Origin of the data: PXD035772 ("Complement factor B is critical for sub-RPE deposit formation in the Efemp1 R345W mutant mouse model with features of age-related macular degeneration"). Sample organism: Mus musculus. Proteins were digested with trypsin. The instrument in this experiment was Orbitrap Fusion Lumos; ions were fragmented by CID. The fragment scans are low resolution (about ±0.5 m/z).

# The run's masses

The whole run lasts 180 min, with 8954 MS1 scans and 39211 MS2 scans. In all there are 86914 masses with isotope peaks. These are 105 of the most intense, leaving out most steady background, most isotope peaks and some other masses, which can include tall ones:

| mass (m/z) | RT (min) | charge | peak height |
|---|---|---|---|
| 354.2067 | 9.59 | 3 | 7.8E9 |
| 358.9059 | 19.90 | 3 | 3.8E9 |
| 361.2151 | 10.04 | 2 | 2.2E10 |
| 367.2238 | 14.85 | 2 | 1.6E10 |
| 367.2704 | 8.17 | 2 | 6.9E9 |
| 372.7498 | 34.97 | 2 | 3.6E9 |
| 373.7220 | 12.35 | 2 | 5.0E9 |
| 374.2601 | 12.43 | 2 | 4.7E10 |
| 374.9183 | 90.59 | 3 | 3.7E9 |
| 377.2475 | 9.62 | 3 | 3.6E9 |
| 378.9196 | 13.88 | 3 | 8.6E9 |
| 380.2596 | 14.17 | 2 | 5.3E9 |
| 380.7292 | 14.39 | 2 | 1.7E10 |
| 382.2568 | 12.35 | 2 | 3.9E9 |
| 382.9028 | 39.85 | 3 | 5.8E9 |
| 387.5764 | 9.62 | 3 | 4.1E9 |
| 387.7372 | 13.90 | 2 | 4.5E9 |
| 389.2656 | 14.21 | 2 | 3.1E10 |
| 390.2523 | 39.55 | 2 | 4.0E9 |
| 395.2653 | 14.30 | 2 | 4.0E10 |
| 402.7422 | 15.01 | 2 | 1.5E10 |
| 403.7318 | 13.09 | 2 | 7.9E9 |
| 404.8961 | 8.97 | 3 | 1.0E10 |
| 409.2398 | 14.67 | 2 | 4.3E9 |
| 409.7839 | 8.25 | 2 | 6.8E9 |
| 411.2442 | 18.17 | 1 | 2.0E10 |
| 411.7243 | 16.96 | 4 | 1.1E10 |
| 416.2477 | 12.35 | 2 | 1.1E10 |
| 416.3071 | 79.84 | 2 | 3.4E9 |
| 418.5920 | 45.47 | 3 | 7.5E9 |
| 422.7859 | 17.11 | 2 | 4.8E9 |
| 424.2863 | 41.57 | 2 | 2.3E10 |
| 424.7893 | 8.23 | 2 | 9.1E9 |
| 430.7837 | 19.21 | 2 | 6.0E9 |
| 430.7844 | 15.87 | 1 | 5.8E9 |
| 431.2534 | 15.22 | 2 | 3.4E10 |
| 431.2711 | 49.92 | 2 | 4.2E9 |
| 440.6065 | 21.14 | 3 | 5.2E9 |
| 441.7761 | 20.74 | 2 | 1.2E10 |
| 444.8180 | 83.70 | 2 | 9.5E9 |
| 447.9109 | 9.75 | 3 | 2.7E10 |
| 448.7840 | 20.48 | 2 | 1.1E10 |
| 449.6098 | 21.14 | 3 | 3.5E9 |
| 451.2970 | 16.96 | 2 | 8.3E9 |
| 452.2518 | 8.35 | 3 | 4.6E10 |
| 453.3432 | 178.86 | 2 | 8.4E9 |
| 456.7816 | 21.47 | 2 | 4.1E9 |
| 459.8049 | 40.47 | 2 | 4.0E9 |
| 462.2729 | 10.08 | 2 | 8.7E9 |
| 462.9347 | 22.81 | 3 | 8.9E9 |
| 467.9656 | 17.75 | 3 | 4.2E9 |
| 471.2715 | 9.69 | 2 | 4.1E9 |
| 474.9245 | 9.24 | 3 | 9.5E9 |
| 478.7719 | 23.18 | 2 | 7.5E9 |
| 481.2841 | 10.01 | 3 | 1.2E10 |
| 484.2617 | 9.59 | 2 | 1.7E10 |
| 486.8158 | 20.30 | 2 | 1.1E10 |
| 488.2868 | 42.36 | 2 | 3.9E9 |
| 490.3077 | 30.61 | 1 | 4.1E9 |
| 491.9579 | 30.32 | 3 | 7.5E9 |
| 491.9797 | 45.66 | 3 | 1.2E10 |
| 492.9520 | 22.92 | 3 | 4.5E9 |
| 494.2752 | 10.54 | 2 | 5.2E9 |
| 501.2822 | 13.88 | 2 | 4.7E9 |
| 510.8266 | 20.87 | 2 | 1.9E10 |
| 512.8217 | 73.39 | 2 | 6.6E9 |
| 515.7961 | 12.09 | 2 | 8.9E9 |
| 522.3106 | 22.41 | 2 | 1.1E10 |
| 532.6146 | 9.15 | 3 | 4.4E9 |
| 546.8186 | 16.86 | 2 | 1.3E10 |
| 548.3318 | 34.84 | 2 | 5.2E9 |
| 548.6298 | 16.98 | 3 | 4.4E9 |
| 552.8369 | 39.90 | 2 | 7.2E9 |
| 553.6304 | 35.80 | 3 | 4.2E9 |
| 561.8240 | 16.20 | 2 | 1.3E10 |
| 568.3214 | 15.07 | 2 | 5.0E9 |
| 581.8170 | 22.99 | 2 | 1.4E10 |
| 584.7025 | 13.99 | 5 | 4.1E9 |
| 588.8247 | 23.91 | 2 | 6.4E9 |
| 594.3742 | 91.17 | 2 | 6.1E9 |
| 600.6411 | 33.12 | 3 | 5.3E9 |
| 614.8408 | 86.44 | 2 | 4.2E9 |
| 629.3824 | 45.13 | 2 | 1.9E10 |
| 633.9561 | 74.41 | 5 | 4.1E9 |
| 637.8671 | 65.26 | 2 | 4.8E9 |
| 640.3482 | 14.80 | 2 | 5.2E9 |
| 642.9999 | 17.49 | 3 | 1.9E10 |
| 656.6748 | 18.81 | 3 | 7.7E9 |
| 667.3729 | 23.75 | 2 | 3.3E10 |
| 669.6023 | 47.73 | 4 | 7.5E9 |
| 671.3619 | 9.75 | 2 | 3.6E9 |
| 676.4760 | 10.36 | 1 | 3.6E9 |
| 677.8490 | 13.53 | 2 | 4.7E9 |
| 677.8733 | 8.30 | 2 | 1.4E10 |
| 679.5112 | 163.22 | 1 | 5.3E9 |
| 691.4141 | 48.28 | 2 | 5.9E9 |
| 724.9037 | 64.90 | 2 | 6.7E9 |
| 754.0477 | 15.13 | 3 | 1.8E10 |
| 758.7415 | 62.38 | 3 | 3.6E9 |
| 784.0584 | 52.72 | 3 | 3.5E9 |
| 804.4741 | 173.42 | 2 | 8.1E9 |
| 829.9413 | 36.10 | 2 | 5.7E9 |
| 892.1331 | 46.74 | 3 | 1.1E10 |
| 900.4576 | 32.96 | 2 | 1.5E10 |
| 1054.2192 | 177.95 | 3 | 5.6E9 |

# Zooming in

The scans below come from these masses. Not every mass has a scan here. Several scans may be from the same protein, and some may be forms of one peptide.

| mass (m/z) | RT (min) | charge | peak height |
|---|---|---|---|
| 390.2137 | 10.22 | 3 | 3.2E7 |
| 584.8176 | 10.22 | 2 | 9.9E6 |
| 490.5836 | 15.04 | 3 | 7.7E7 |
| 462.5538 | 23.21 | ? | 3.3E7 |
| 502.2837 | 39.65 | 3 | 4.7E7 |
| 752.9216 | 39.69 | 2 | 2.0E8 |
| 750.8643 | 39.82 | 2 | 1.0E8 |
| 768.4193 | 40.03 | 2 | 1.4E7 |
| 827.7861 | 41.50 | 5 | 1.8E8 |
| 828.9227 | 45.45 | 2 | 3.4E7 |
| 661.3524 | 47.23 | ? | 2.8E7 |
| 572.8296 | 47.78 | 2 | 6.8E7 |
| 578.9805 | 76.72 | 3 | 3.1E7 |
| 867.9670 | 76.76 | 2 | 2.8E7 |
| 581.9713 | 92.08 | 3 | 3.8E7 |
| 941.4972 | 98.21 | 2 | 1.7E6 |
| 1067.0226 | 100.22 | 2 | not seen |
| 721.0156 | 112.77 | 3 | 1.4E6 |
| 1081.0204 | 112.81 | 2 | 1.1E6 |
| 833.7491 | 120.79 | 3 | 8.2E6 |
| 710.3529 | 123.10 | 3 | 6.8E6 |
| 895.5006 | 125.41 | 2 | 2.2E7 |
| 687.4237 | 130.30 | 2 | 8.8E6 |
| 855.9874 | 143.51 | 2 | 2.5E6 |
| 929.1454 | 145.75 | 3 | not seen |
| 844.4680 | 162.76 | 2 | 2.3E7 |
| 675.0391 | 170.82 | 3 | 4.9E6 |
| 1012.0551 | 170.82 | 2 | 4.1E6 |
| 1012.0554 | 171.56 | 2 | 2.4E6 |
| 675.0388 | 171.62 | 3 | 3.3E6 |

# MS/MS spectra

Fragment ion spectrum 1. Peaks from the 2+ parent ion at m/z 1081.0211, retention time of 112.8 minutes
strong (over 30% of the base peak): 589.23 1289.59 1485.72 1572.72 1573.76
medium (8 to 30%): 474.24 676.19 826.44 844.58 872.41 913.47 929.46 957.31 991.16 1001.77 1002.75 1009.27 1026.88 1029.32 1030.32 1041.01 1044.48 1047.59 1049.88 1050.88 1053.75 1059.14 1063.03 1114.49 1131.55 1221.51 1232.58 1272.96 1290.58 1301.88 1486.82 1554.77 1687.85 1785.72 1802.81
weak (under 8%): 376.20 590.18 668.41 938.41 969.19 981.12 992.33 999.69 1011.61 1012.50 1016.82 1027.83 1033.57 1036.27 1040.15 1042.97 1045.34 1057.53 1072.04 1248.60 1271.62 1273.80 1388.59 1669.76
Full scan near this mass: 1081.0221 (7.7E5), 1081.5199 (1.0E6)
Match: (+229.16)-EDDSPVGTW(+31.99)SGTYEK(+229.16) - high, 90%
Source protein: Placenta-expressed transcript 1 protein (Plet1, Q8VEN2)
Marked peaks:
1572.72 → y12
589.23 → b3
1485.72 → y11
1289.59 → y9
1573.76 → y12 isotope
474.24 → b2
872.41 → b6
676.19 → b4
1554.77 → y12-H2O
1114.49 → y7-NH3
1687.85 → y13
1290.58 → y9 isotope
1785.72 → b14
1486.82 → y11 isotope
1030.32 → b8
913.47 → y6
929.46 → b7
1131.55 → y7
1802.81 → y14
826.44 → y5
844.58 → y13++
1232.58 → y8
1669.76 → y13-H2O
590.18 → b3 isotope
376.20 → y1
1388.59 → y10
668.41 → y3
1072.04 → prec-H2O++
1271.62 → y9-H2O
1248.60 → b9

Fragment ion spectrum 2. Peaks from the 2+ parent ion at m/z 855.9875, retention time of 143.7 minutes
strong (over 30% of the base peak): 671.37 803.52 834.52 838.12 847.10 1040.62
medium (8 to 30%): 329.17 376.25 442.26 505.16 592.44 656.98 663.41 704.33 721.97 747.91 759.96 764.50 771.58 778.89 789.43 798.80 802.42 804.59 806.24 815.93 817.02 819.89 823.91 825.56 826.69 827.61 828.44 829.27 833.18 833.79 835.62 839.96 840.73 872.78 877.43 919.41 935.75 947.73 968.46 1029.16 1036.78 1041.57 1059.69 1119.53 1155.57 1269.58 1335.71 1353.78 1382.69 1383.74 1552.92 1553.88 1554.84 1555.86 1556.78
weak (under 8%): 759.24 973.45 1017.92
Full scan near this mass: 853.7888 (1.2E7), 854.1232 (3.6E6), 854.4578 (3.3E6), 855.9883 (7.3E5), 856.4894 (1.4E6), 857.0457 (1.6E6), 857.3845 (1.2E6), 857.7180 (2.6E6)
Match: (+229.16)-VINDYLTASEK(+229.16) - very high, 99%
Source protein: Biogenesis of lysosome-related organelles complex 1 subunit 5 (Bloc1s5, Q8R015)
Marked peaks:
671.37 → b4
1040.62 → y7
834.52 → b5
847.10 → prec-H2O++
1382.69 → y10
1269.58 → y9
764.50 → y5
663.41 → y4
376.25 → y1
835.62 → b5 isotope
877.43 → y6
442.26 → b2
1041.57 → y7 isotope
592.44 → y3
1155.57 → y8
329.17 → b1
1383.74 → y10 isotope
505.16 → y2
1335.71 → b10
1119.53 → b8

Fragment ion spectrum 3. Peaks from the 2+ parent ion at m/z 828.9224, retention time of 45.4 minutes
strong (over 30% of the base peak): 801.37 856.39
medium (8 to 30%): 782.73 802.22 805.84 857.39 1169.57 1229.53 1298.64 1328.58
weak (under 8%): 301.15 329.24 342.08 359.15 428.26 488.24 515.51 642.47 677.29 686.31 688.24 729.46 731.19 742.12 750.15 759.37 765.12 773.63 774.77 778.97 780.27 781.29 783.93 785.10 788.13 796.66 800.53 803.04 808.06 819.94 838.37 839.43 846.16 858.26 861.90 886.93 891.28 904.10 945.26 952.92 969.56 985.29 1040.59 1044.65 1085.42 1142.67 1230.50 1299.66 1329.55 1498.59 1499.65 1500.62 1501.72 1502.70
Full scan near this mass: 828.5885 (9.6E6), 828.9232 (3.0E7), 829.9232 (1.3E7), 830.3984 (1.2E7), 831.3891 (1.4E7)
Match: (+229.16)-VVSGNDPAAEEPSR - very high, 99%
Source protein: Microtubule-associated protein 1B (Map1b, P14873)
Marked peaks:
856.39 → y8
801.37 → b6
1328.58 → y13
857.39 → y8 isotope
1298.64 → b11
1229.53 → y12
802.22 → b6 isotope
1169.57 → b10
329.24 → b1
359.15 → y3
488.24 → y4
819.94 → prec-H2O++
428.26 → b2
759.37 → y7
838.37 → y8-H2O
1040.59 → b9
1299.66 → b11 isotope
686.31 → b5
342.08 → y3-NH3
1230.50 → y12 isotope
1329.55 → y13 isotope
969.56 → b8

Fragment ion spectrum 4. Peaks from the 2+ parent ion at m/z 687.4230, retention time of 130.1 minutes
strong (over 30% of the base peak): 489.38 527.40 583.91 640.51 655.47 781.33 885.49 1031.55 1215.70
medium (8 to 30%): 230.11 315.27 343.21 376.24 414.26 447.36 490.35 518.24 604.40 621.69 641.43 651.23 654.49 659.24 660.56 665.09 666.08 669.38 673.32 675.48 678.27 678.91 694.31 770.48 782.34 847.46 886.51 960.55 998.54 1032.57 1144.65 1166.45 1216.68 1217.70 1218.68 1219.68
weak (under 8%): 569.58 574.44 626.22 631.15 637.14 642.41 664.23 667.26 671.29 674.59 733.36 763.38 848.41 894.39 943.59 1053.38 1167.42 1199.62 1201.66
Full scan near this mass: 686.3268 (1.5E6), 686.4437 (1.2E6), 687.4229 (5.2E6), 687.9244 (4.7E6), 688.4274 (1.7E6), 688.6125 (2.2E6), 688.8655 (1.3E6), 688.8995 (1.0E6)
Match: (+229.16)-IALNEDLK(+229.16) - low, 50%; (+229.16)-LALNEDLK(+229.16) - low, 50%
Source protein: H-2 class I histocompatibility antigen, D-B alpha chain (H2-D1, P01899) (or a close relative)
Marked peaks (first sequence):
489.38 → y2
885.49 → b6
1031.55 → y7
527.40 → b3
847.46 → y5
960.55 → y6
414.26 → b2
343.21 → b1
376.24 → y1
604.40 → y3
886.51 → b6 isotope
678.27 → prec-H2O++
641.43 → b4
770.48 → b5
315.27 → a1
998.54 → b7
1032.57 → y7 isotope
490.35 → y2 isotope
733.36 → y4
943.59 → y6-NH3
642.41 → b4 isotope
848.41 → y5 isotope

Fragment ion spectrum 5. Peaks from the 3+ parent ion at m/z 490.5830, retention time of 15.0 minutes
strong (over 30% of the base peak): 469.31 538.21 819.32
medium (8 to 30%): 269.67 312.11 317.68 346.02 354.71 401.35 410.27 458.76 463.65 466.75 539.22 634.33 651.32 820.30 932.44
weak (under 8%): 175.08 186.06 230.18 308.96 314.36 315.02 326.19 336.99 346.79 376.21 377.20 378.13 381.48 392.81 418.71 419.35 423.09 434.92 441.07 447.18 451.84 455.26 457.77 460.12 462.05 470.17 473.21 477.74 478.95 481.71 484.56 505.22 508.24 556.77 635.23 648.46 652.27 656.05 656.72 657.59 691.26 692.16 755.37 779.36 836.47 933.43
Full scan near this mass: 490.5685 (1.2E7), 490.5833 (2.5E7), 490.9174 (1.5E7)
Match: (+229.16)-M(+15.99)QEGQLPEHR - very high, 99%
Source protein: Periplakin (Ppl, Q9R269)
Marked peaks:
538.21 → y4
819.32 → b5
466.75 → b6++
269.67 → y4++
539.22 → y4 isotope
634.33 → b3 or y5-NH3
410.27 → b5++
651.32 → y5
820.30 → b5 isotope
932.44 → b6
401.35 → b5-H2O++
312.11 → y2
326.19 → y5++
505.22 → b2
691.26 → b4
418.71 → y7++
652.27 → y5 isotope
933.43 → b6 isotope
648.46 → b9++
836.47 → y7
779.36 → y6
175.08 → y1
692.16 → b4 isotope

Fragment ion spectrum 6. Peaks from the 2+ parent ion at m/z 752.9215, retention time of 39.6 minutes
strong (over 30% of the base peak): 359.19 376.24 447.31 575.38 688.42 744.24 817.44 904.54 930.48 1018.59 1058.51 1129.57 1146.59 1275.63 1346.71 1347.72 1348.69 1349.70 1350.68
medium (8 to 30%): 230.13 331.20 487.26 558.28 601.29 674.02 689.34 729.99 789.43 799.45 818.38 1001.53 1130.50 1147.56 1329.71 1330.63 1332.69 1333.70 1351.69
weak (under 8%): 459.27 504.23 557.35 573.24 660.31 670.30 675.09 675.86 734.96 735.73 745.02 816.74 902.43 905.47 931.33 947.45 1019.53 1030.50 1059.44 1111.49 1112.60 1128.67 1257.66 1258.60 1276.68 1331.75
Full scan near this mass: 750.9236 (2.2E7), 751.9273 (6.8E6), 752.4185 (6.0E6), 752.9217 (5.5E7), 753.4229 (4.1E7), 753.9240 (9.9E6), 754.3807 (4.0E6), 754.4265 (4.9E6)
Match: (+229.16)-EQNSELQAK(+229.16) - very high, 99%
Source protein: Periplakin (Ppl, Q9R269)
Marked peaks:
817.44 → y5
744.24 → prec-H2O++
688.42 → y4
1129.57 → b8
1058.51 → b7
376.24 → y1
447.31 → y2
1146.59 → y8
930.48 → b6
575.38 → y3
1018.59 → y7
904.54 → y6
359.19 → b1
601.29 → b3
487.26 → b2
1147.56 → y8 isotope
331.20 → a1
1130.50 → b8 isotope
799.45 → y5-H2O or b5-H2O
818.38 → y5 isotope
558.28 → y3-NH3
789.43 → a5
689.34 → y4 isotope
1001.53 → y7-NH3
931.33 → b6 isotope
1059.44 → b7 isotope
573.24 → a3
1128.67 → y8-H2O
557.35 → y3-H2O
902.43 → a6
905.47 → y6 isotope
660.31 → a4
1030.50 → a7
1019.53 → y7 isotope
459.27 → a2
1112.60 → b8-NH3
1111.49 → b8-H2O
670.30 → b4-H2O

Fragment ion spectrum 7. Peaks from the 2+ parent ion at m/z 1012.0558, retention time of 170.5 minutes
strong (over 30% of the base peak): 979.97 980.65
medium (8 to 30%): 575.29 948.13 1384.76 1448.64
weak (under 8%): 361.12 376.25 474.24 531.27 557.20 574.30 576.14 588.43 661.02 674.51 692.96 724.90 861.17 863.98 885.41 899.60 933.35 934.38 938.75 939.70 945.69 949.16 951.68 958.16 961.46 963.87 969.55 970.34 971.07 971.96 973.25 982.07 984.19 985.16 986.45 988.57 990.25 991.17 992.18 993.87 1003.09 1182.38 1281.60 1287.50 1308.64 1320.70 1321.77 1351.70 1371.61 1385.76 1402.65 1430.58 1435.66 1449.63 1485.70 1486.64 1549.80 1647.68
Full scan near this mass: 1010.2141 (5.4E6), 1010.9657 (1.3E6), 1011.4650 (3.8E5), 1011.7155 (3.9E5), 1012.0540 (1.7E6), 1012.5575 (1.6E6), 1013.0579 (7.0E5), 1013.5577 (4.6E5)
Match: (+229.16)-MLTPPM(+15.99)GTVM(+15.99)DVLK(+229.16) - high, 90%
Source protein: Transforming growth factor-beta-induced protein ig-h3 (Tgfbi, P82198)
Marked peaks:
1448.64 → y11
575.29 → b3
474.24 → b2
724.90 → y11++
588.43 → y3
1549.80 → y12
1435.66 → b11
1320.70 → b10
361.12 → b1
1449.63 → y11 isotope
376.25 → y1
1321.77 → b10 isotope
576.14 → b3 isotope

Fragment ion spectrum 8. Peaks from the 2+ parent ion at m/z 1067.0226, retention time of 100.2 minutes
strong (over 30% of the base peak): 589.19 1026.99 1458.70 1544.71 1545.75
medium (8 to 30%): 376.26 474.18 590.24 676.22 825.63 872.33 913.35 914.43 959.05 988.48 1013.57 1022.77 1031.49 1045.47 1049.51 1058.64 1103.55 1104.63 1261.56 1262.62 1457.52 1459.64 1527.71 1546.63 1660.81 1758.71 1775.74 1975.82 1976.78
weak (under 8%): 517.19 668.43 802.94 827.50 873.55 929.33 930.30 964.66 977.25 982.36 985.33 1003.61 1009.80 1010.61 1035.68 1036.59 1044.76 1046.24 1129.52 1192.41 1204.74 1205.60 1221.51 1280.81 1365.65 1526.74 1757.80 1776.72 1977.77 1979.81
Against scan 1, this peptide measures about 28.00 Da lighter. Shared peaks include that scan's b2, b3, b4, b6, b7, y1, y3 and y6. Shifted by that mass: scan 1's y7 to 1103.55, y9 to 1261.56, y11 to 1457.52, y12 to 1544.71.
Match: (+229.16)-EDDSPVGTW(+3.99)SGTYEK(+229.16) - high, 90%
Source protein: Placenta-expressed transcript 1 protein (Plet1, Q8VEN2)
Marked peaks:
589.19 → b3
1544.71 → y12
590.24 → b3 isotope
1261.56 → y9
913.35 → y6
1527.71 → y12-NH3
872.33 → b6
474.18 → b2
676.22 → b4
1457.52 → y11
376.26 → y1
1103.55 → y7
914.43 → y6 isotope
929.33 → b7
668.43 → y3
1526.74 → y12-H2O
1192.41 → a9

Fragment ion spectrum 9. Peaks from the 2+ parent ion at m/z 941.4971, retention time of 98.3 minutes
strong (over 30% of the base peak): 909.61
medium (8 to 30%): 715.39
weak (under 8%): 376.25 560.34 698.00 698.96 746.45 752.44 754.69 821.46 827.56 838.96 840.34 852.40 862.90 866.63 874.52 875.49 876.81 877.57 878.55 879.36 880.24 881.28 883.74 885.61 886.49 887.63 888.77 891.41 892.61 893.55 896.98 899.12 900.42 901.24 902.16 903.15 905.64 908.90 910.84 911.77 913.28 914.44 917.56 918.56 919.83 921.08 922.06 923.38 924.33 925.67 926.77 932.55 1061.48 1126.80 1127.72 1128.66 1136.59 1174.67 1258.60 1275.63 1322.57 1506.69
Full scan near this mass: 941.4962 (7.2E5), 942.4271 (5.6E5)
Match: (+229.16)-M(+15.99)ETTIEGEGEALK(+229.16) - high, 90%
Source protein: Cordon-bleu protein-like 1 (Cobll1, Q3UMF0)
Marked peaks:
914.44 → y7-H2O
1061.48 → y8
376.25 → y1
746.45 → y5

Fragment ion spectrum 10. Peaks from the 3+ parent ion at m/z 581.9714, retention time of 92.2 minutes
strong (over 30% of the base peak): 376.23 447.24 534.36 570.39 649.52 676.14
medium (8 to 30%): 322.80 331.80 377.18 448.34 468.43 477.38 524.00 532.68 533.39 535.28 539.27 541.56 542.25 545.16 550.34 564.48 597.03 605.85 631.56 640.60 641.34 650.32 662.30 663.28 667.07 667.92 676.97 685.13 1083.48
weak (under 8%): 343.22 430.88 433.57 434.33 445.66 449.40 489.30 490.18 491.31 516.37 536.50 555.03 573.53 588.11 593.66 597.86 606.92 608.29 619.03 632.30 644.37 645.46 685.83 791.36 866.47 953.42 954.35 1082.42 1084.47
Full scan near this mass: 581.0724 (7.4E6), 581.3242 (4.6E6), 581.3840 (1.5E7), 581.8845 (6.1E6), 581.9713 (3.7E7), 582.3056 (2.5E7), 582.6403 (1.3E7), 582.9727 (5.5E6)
Match: none found

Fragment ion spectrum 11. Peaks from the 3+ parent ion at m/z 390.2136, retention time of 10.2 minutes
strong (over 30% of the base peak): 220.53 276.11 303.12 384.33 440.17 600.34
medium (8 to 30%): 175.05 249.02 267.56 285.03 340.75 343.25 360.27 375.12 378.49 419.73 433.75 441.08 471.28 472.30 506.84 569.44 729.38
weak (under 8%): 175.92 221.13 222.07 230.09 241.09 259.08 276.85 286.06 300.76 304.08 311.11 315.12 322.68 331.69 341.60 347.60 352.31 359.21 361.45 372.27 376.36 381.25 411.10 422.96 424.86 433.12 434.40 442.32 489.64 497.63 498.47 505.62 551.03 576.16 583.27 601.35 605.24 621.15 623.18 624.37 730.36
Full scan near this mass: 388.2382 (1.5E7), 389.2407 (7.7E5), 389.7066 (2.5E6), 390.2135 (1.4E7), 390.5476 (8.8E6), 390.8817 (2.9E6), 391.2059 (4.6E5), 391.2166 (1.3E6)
Match: (+229.16)-LQEEHQR - very high, 99%
Source protein: Periplakin (Ppl, Q9R269)
Marked peaks:
384.33 → prec-H2O+++
276.11 → y6+++ or y4-H2O++
600.34 → b3
440.17 → y3
303.12 → y2
220.53 → y3++
471.28 → b2
433.75 → b5++
729.38 → b4
285.03 → y4++
343.25 → b1
175.05 → y1
340.75 → y5-H2O++
441.08 → y3 isotope
472.30 → b2 isotope
601.35 → b3 isotope
730.36 → b4 isotope
583.27 → b3-NH3

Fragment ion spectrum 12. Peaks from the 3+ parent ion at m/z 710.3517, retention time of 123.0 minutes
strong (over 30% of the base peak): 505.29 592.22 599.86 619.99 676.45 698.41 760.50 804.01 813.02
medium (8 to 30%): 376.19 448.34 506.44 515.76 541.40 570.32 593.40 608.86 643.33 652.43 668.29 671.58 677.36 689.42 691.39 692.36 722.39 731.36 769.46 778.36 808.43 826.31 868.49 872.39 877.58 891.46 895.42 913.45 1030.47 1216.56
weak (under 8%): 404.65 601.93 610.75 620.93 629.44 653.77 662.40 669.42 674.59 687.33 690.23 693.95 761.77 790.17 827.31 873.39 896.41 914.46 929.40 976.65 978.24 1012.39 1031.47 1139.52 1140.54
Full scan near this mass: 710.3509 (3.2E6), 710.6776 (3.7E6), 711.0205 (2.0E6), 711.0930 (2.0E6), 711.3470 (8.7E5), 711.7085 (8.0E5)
Against scan 8, the neutral mass is about 4.00 Da lighter. Recurring here: scan 8's b4, b6, b7, y1, y3 and y6.
Match: (+229.16)-EDDSPVGTWSGTYEK(+229.16) - very high, 99%
Source protein: Placenta-expressed transcript 1 protein (Plet1, Q8VEN2)
Marked peaks:
804.01 → b13-H2O++
505.29 → y2
676.45 → b4
599.86 → b9-H2O++
813.02 → b13++
652.43 → b10++
376.19 → y1
872.39 → b6
826.31 → y5
877.58 → b14++ or y14-NH3++
668.29 → y3
895.42 → y6-H2O
1030.47 → b8
913.45 → y6
731.36 → b12++
541.40 → y7-H2O++
808.43 → y5-H2O
506.44 → y2 isotope
608.86 → b9++
722.39 → b12-H2O++
515.76 → b8++
769.46 → y4
1216.56 → b9
643.33 → b10-H2O++
677.36 → b4 isotope
868.49 → b14-H2O++
873.39 → b6 isotope
914.46 → y6 isotope
827.31 → y5 isotope
929.40 → b7
1031.47 → b8 isotope
1012.39 → b8-H2O
669.42 → y3 isotope
629.44 → y9++

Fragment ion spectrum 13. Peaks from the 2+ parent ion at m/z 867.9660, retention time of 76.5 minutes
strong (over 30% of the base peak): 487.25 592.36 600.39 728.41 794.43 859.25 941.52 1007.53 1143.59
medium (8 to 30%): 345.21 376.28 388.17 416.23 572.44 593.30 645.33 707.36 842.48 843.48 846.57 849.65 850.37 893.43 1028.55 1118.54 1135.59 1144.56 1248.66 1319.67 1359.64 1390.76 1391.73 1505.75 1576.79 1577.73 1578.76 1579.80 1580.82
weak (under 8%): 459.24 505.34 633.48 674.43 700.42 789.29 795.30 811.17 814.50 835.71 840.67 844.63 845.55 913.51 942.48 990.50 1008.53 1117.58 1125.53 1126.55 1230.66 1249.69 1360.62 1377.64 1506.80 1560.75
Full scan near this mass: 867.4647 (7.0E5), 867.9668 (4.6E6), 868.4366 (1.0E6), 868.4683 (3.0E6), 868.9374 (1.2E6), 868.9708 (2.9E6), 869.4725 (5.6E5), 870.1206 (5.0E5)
Match: (+229.16)-DAALQNVSDSEK(+229.16) - very high, 99%
Source protein: Periplakin (Ppl, Q9R269)
Marked peaks:
592.36 → y3
1143.59 → b9
794.43 → y5
1007.53 → y7
487.25 → b3
600.39 → b4
859.25 → prec-H2O++
728.41 → b5
941.52 → b7
842.48 → b6
1135.59 → y8
1390.76 → y11
1248.66 → y9
345.21 → b1
1319.67 → y10
1359.64 → b11
1144.56 → b9 isotope
416.23 → b2
376.28 → y1
1118.54 → y8-NH3
893.43 → y6
1028.55 → b8
1391.73 → y11 isotope
707.36 → y4
593.30 → y3 isotope
843.48 → b6 isotope
572.44 → a4
388.17 → a2
1117.58 → y8-H2O
1126.55 → b9-NH3
795.30 → y5 isotope
1008.53 → y7 isotope
505.34 → y2
814.50 → a6
913.51 → a7
459.24 → a3
942.48 → b7 isotope
1249.69 → y9 isotope
700.42 → a5
990.50 → y7-NH3
1360.62 → b11 isotope
1125.53 → b9-H2O

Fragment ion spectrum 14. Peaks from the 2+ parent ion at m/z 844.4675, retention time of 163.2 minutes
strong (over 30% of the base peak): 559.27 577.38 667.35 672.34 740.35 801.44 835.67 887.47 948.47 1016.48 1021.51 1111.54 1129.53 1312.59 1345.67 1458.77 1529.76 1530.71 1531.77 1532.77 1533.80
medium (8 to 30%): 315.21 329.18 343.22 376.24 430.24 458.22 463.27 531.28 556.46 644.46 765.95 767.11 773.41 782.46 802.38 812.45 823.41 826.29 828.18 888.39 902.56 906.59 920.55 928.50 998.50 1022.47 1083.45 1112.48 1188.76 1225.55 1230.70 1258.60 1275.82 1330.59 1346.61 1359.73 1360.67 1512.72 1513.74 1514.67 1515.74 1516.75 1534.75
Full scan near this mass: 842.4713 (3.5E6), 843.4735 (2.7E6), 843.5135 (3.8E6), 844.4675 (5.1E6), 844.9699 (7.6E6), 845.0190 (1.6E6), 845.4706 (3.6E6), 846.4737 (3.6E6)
Match: (+229.16)-LSELEFYNSK(+229.16) - very high, 99%
Source protein: Periplakin (Ppl, Q9R269)
Marked peaks:
1345.67 → y9
801.44 → b5
887.47 → y5
559.27 → b3
740.35 → y4
1016.48 → y6
835.67 → prec-H2O++
1129.53 → y7
948.47 → b6
577.38 → y3
1111.54 → b7
672.34 → b4
1312.59 → b9
343.22 → b1
376.24 → y1
1258.60 → y8
1225.55 → b8
463.27 → y2
1346.61 → y9 isotope
430.24 → b2
773.41 → a5
998.50 → y6-H2O
802.38 → b5 isotope
1112.48 → b7 isotope
531.28 → a3
888.39 → y5 isotope
315.21 → a1
644.46 → a4

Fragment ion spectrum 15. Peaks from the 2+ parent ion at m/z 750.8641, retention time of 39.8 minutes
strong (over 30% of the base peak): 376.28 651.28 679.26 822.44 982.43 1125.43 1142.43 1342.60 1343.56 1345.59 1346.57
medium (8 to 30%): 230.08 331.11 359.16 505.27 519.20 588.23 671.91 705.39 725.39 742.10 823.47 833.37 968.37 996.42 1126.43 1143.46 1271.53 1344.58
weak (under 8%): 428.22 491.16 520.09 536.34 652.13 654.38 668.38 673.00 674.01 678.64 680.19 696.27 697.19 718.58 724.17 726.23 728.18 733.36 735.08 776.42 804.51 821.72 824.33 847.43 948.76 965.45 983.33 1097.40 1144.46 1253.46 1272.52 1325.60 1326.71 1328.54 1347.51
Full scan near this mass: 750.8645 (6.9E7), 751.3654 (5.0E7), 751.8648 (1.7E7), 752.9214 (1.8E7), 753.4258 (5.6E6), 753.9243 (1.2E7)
Match: (+229.16)-EC(+57.02)C(+57.02)PGYEK(+229.16) - very high, 99%
Source protein: Transforming growth factor-beta-induced protein ig-h3 (Tgfbi, P82198)
Marked peaks:
822.44 → y5
1125.43 → b7
1142.43 → y7
679.26 → b3
376.28 → y1
982.43 → y6
651.28 → a3
519.20 → b2
742.10 → prec-H2O++
996.42 → b6
1143.46 → y7 isotope
359.16 → b1
505.27 → y2
833.37 → b5
725.39 → y4
823.47 → y5 isotope
1126.43 → b7 isotope
968.37 → a6
331.11 → a1
491.16 → a2
668.38 → y3
776.42 → b4
680.19 → b3 isotope
965.45 → y6-NH3
520.09 → b2 isotope
983.33 → y6 isotope
804.51 → y5-H2O
726.23 → y4 isotope
1097.40 → a7

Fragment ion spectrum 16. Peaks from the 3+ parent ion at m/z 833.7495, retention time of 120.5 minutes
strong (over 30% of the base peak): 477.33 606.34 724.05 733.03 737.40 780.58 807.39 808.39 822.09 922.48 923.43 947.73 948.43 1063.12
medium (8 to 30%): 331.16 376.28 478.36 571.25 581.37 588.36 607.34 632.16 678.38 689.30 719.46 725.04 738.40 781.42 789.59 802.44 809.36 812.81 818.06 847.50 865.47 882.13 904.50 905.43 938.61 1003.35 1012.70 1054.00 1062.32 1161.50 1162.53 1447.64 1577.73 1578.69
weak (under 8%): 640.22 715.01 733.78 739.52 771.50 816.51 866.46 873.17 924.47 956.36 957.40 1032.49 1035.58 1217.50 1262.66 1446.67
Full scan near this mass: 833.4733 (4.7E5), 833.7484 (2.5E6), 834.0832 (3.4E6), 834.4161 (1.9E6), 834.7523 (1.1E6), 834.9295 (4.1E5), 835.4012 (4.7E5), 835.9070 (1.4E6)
Match: (+229.16)-TPSYEPQETDSLGQMETK(+229.16) - very high, 99%
Source protein: Periplakin (Ppl, Q9R269)
Marked peaks:
947.73 → b15++
780.58 → b12-H2O++
807.39 → b5
606.34 → y3
922.48 → y6
808.39 → b5 isotope
477.33 → y2
737.40 → y4
724.05 → b11-H2O++
923.43 → y6 isotope
733.03 → b11++
376.28 → y1
607.34 → y3 isotope
818.06 → b13++
865.47 → y5
588.36 → y3-H2O
738.40 → y4 isotope
632.16 → b9++
789.59 → b12++ or y12-H2O++
331.16 → b1
719.46 → y4-H2O
678.38 → b4
581.37 → b8++
938.61 → b15-H2O++
882.13 → b14++
905.43 → y6-NH3
1161.50 → b8
904.50 → b6
1062.32 → b17++
689.30 → b10++
1162.53 → b8 isotope
478.36 → y2 isotope
1447.64 → b11-NH3
1577.73 → b12
866.46 → y5 isotope
1032.49 → b7
1262.66 → b9
1035.58 → y7
873.17 → b14-H2O++
1446.67 → b11-H2O

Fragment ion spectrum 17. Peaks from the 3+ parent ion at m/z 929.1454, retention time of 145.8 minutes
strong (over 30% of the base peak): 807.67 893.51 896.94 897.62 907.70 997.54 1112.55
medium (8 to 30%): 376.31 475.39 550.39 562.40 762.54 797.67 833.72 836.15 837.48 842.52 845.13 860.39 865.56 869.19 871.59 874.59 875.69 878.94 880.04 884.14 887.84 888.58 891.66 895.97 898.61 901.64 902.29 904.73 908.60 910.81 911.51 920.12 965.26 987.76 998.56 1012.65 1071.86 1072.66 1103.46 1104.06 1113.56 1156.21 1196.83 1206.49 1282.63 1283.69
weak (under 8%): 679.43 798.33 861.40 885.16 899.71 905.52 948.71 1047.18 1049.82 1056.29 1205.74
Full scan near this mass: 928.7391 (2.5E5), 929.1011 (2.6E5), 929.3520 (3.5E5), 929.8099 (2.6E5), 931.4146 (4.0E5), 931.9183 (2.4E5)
Match: (+229.16)-SYVDVNEEGTEAAAATGESISVK(+229.16) - high, 90%
Source protein: Serpin B11 (Serpinb11, Q9CQV3)
Marked peaks:
907.70 → b6
1112.55 → b20++
376.31 → y1
875.69 → y16++
1156.21 → b21++
869.19 → b15++
908.60 → b6 isotope
562.40 → y3
833.72 → b14++
762.54 → y5 or b12++
475.39 → y2
1012.65 → b18++
891.66 → y6
874.59 → y6-NH3
948.71 → y7
1056.29 → b19++
1049.82 → y8
798.33 → b13++

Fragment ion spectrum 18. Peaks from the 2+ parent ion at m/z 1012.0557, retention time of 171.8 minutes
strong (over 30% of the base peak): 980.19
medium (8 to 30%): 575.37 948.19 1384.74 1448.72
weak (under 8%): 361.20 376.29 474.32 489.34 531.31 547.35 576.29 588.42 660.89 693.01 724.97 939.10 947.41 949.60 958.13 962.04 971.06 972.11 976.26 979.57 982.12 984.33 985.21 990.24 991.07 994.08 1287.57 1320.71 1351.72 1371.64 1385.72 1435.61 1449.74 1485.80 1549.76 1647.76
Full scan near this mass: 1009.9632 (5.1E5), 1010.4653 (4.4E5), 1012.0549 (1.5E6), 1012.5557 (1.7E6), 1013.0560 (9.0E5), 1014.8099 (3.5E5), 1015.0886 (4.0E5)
Same precursor as scan 7. Recurring here: that scan's b2, b3, b10, b11, y1, y3, y11 and y11++.
Match: (+229.16)-MLTPPM(+15.99)GTVM(+15.99)DVLK(+229.16) - very high, 99%
Source protein: Transforming growth factor-beta-induced protein ig-h3 (Tgfbi, P82198)
Marked peaks:
1448.72 → y11
575.37 → b3
724.97 → y11++
474.32 → b2
588.42 → y3
1320.71 → b10
1449.74 → y11 isotope
1435.61 → b11
361.20 → b1
376.29 → y1
576.29 → b3 isotope
489.34 → y2
547.35 → a3

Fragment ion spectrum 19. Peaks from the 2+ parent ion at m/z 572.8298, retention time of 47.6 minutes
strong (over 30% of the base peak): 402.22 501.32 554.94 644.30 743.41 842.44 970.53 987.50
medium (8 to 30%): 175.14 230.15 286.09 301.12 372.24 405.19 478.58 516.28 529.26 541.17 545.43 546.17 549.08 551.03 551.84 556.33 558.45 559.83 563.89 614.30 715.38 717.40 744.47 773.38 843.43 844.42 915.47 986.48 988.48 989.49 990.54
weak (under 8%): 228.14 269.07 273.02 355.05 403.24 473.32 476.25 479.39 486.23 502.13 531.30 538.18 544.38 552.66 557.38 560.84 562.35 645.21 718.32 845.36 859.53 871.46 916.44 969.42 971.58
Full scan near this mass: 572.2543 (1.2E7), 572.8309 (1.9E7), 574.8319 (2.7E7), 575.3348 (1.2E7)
Match: (+229.16)-AAELEVQR - very high, 99%
Source protein: Periplakin (Ppl, Q9R269)
Marked peaks:
743.41 → b5
402.22 → y3
501.32 → b3
842.44 → b6
644.30 → y5
970.53 → b7
844.42 → y7
563.89 → prec-H2O++
614.30 → b4
286.09 → y2-NH3
715.38 → a5
372.24 → b2
744.47 → b5 isotope
301.12 → b1
843.43 → b6 isotope
773.38 → y6
175.14 → y1
645.21 → y5 isotope
845.36 → y7 isotope
971.58 → b7 isotope
531.30 → y4
502.13 → b3 isotope
403.24 → y3 isotope
473.32 → a3

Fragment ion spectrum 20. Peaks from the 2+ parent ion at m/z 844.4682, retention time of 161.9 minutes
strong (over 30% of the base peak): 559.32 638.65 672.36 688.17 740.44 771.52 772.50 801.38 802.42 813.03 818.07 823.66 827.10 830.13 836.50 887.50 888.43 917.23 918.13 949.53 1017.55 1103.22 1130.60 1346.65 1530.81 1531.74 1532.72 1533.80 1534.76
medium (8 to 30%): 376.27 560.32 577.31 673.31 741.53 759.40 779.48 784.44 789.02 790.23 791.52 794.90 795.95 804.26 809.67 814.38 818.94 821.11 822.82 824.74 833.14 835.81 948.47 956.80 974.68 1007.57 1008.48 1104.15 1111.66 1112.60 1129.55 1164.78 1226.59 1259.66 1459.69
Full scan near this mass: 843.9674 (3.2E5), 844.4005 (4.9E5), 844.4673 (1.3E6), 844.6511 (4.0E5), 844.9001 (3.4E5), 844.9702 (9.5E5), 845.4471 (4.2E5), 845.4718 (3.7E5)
Same precursor as scan 14. Recurring here: that scan's b5, b6, b7, y1, y3, y4, y5 and y7.
Match: (+229.16)-LSELEFYNSK(+229.16) - high, 90%
Source protein: Periplakin (Ppl, Q9R269)
Marked peaks:
801.38 → b5
559.32 → b3
887.50 → y5
672.36 → b4
740.44 → y4
1112.60 → y7-NH3
1129.55 → y7
376.27 → y1
577.31 → y3
948.47 → b6
1111.66 → b7

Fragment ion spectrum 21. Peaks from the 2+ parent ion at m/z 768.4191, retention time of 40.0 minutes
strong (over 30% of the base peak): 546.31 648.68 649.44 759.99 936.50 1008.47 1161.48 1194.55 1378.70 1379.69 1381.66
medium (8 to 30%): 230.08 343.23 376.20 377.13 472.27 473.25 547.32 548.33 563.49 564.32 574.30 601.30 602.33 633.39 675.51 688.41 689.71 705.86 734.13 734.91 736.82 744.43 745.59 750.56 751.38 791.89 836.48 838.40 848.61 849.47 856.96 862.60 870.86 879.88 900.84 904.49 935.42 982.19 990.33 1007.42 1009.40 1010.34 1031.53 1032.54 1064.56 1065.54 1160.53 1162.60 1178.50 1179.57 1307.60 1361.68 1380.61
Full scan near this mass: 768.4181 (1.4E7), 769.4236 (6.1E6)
Match: (+229.16)-LEESSQQEK(+229.16) - high, 90%
Source protein: Guanine deaminase (Gda, Q9R111)
Marked peaks:
472.27 → b2
601.30 → b3
376.20 → y1
935.42 → y6
343.23 → b1
1160.53 → b8
633.39 → y3
744.43 → y4-NH3
688.41 → b4
848.61 → y5
1031.53 → b7
1064.56 → y7

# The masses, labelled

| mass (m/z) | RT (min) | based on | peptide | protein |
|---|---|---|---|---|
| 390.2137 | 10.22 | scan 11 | (+229.16)-LQEEHQR | Ppl |
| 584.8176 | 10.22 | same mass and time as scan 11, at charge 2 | (+229.16)-LQEEHQR | Ppl |
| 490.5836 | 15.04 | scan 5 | (+229.16)-M(+15.99)QEGQLPEHR | Ppl |
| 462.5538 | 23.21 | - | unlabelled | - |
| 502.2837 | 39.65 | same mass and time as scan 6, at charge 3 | (+229.16)-EQNSELQAK(+229.16) | Ppl |
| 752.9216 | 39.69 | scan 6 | (+229.16)-EQNSELQAK(+229.16) | Ppl |
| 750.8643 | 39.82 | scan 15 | (+229.16)-EC(+57.02)C(+57.02)PGYEK(+229.16) | Tgfbi |
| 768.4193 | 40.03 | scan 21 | (+229.16)-LEESSQQEK(+229.16) | Gda |
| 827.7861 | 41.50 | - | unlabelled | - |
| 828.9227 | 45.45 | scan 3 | (+229.16)-VVSGNDPAAEEPSR | Map1b |
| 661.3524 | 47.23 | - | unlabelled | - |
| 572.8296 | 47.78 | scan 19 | (+229.16)-AAELEVQR | Ppl |
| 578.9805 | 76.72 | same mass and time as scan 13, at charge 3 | (+229.16)-DAALQNVSDSEK(+229.16) | Ppl |
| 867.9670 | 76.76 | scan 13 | (+229.16)-DAALQNVSDSEK(+229.16) | Ppl |
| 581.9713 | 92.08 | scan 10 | unlabelled | - |
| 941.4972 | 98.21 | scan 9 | (+229.16)-M(+15.99)ETTIEGEGEALK(+229.16) | Cobll1 |
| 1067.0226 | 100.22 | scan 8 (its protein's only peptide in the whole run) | (+229.16)-EDDSPVGTW(+3.99)SGTYEK(+229.16) | Plet1 (rests on one peptide) |
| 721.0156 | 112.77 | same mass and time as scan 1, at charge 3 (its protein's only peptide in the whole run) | (+229.16)-EDDSPVGTW(+31.99)SGTYEK(+229.16) | Plet1 (rests on one peptide) |
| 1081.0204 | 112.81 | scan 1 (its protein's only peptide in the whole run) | (+229.16)-EDDSPVGTW(+31.99)SGTYEK(+229.16) | Plet1 (rests on one peptide) |
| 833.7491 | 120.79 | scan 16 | (+229.16)-TPSYEPQETDSLGQMETK(+229.16) | Ppl |
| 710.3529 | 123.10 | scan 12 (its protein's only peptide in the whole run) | (+229.16)-EDDSPVGTWSGTYEK(+229.16) | Plet1 (rests on one peptide) |
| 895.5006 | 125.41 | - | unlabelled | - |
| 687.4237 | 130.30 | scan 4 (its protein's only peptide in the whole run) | (+229.16)-IALNEDLK(+229.16) (I or L uncertain) | H2-D1 (or a close relative) (rests on one peptide) |
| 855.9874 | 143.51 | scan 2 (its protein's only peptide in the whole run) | (+229.16)-VINDYLTASEK(+229.16) | Bloc1s5 (rests on one peptide) |
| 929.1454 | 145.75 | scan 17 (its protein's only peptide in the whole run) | (+229.16)-SYVDVNEEGTEAAAATGESISVK(+229.16) | Serpinb11 (rests on one peptide) |
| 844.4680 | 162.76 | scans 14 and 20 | (+229.16)-LSELEFYNSK(+229.16) | Ppl |
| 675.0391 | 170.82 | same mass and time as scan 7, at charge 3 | (+229.16)-MLTPPM(+15.99)GTVM(+15.99)DVLK(+229.16) | Tgfbi |
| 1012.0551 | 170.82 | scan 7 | (+229.16)-MLTPPM(+15.99)GTVM(+15.99)DVLK(+229.16) | Tgfbi |
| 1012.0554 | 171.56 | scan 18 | (+229.16)-MLTPPM(+15.99)GTVM(+15.99)DVLK(+229.16) | Tgfbi |
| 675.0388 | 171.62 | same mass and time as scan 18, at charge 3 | (+229.16)-MLTPPM(+15.99)GTVM(+15.99)DVLK(+229.16) | Tgfbi |

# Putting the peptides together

- Scans 5, 6, 11, 13, 14, 16, 19 and 20: 7 peptides of Periplakin (Ppl, Q9R269). These scans cover residues 59-80, 187-195, 747-764, 1071-1077, 1414-1421 and 1543-1552 of its 1755 residues.
- Scans 7, 15 and 18: 2 peptides of Transforming growth factor-beta-induced protein ig-h3 (Tgfbi, P82198). These scans cover residues 83-90 and 497-510 of its 683 residues.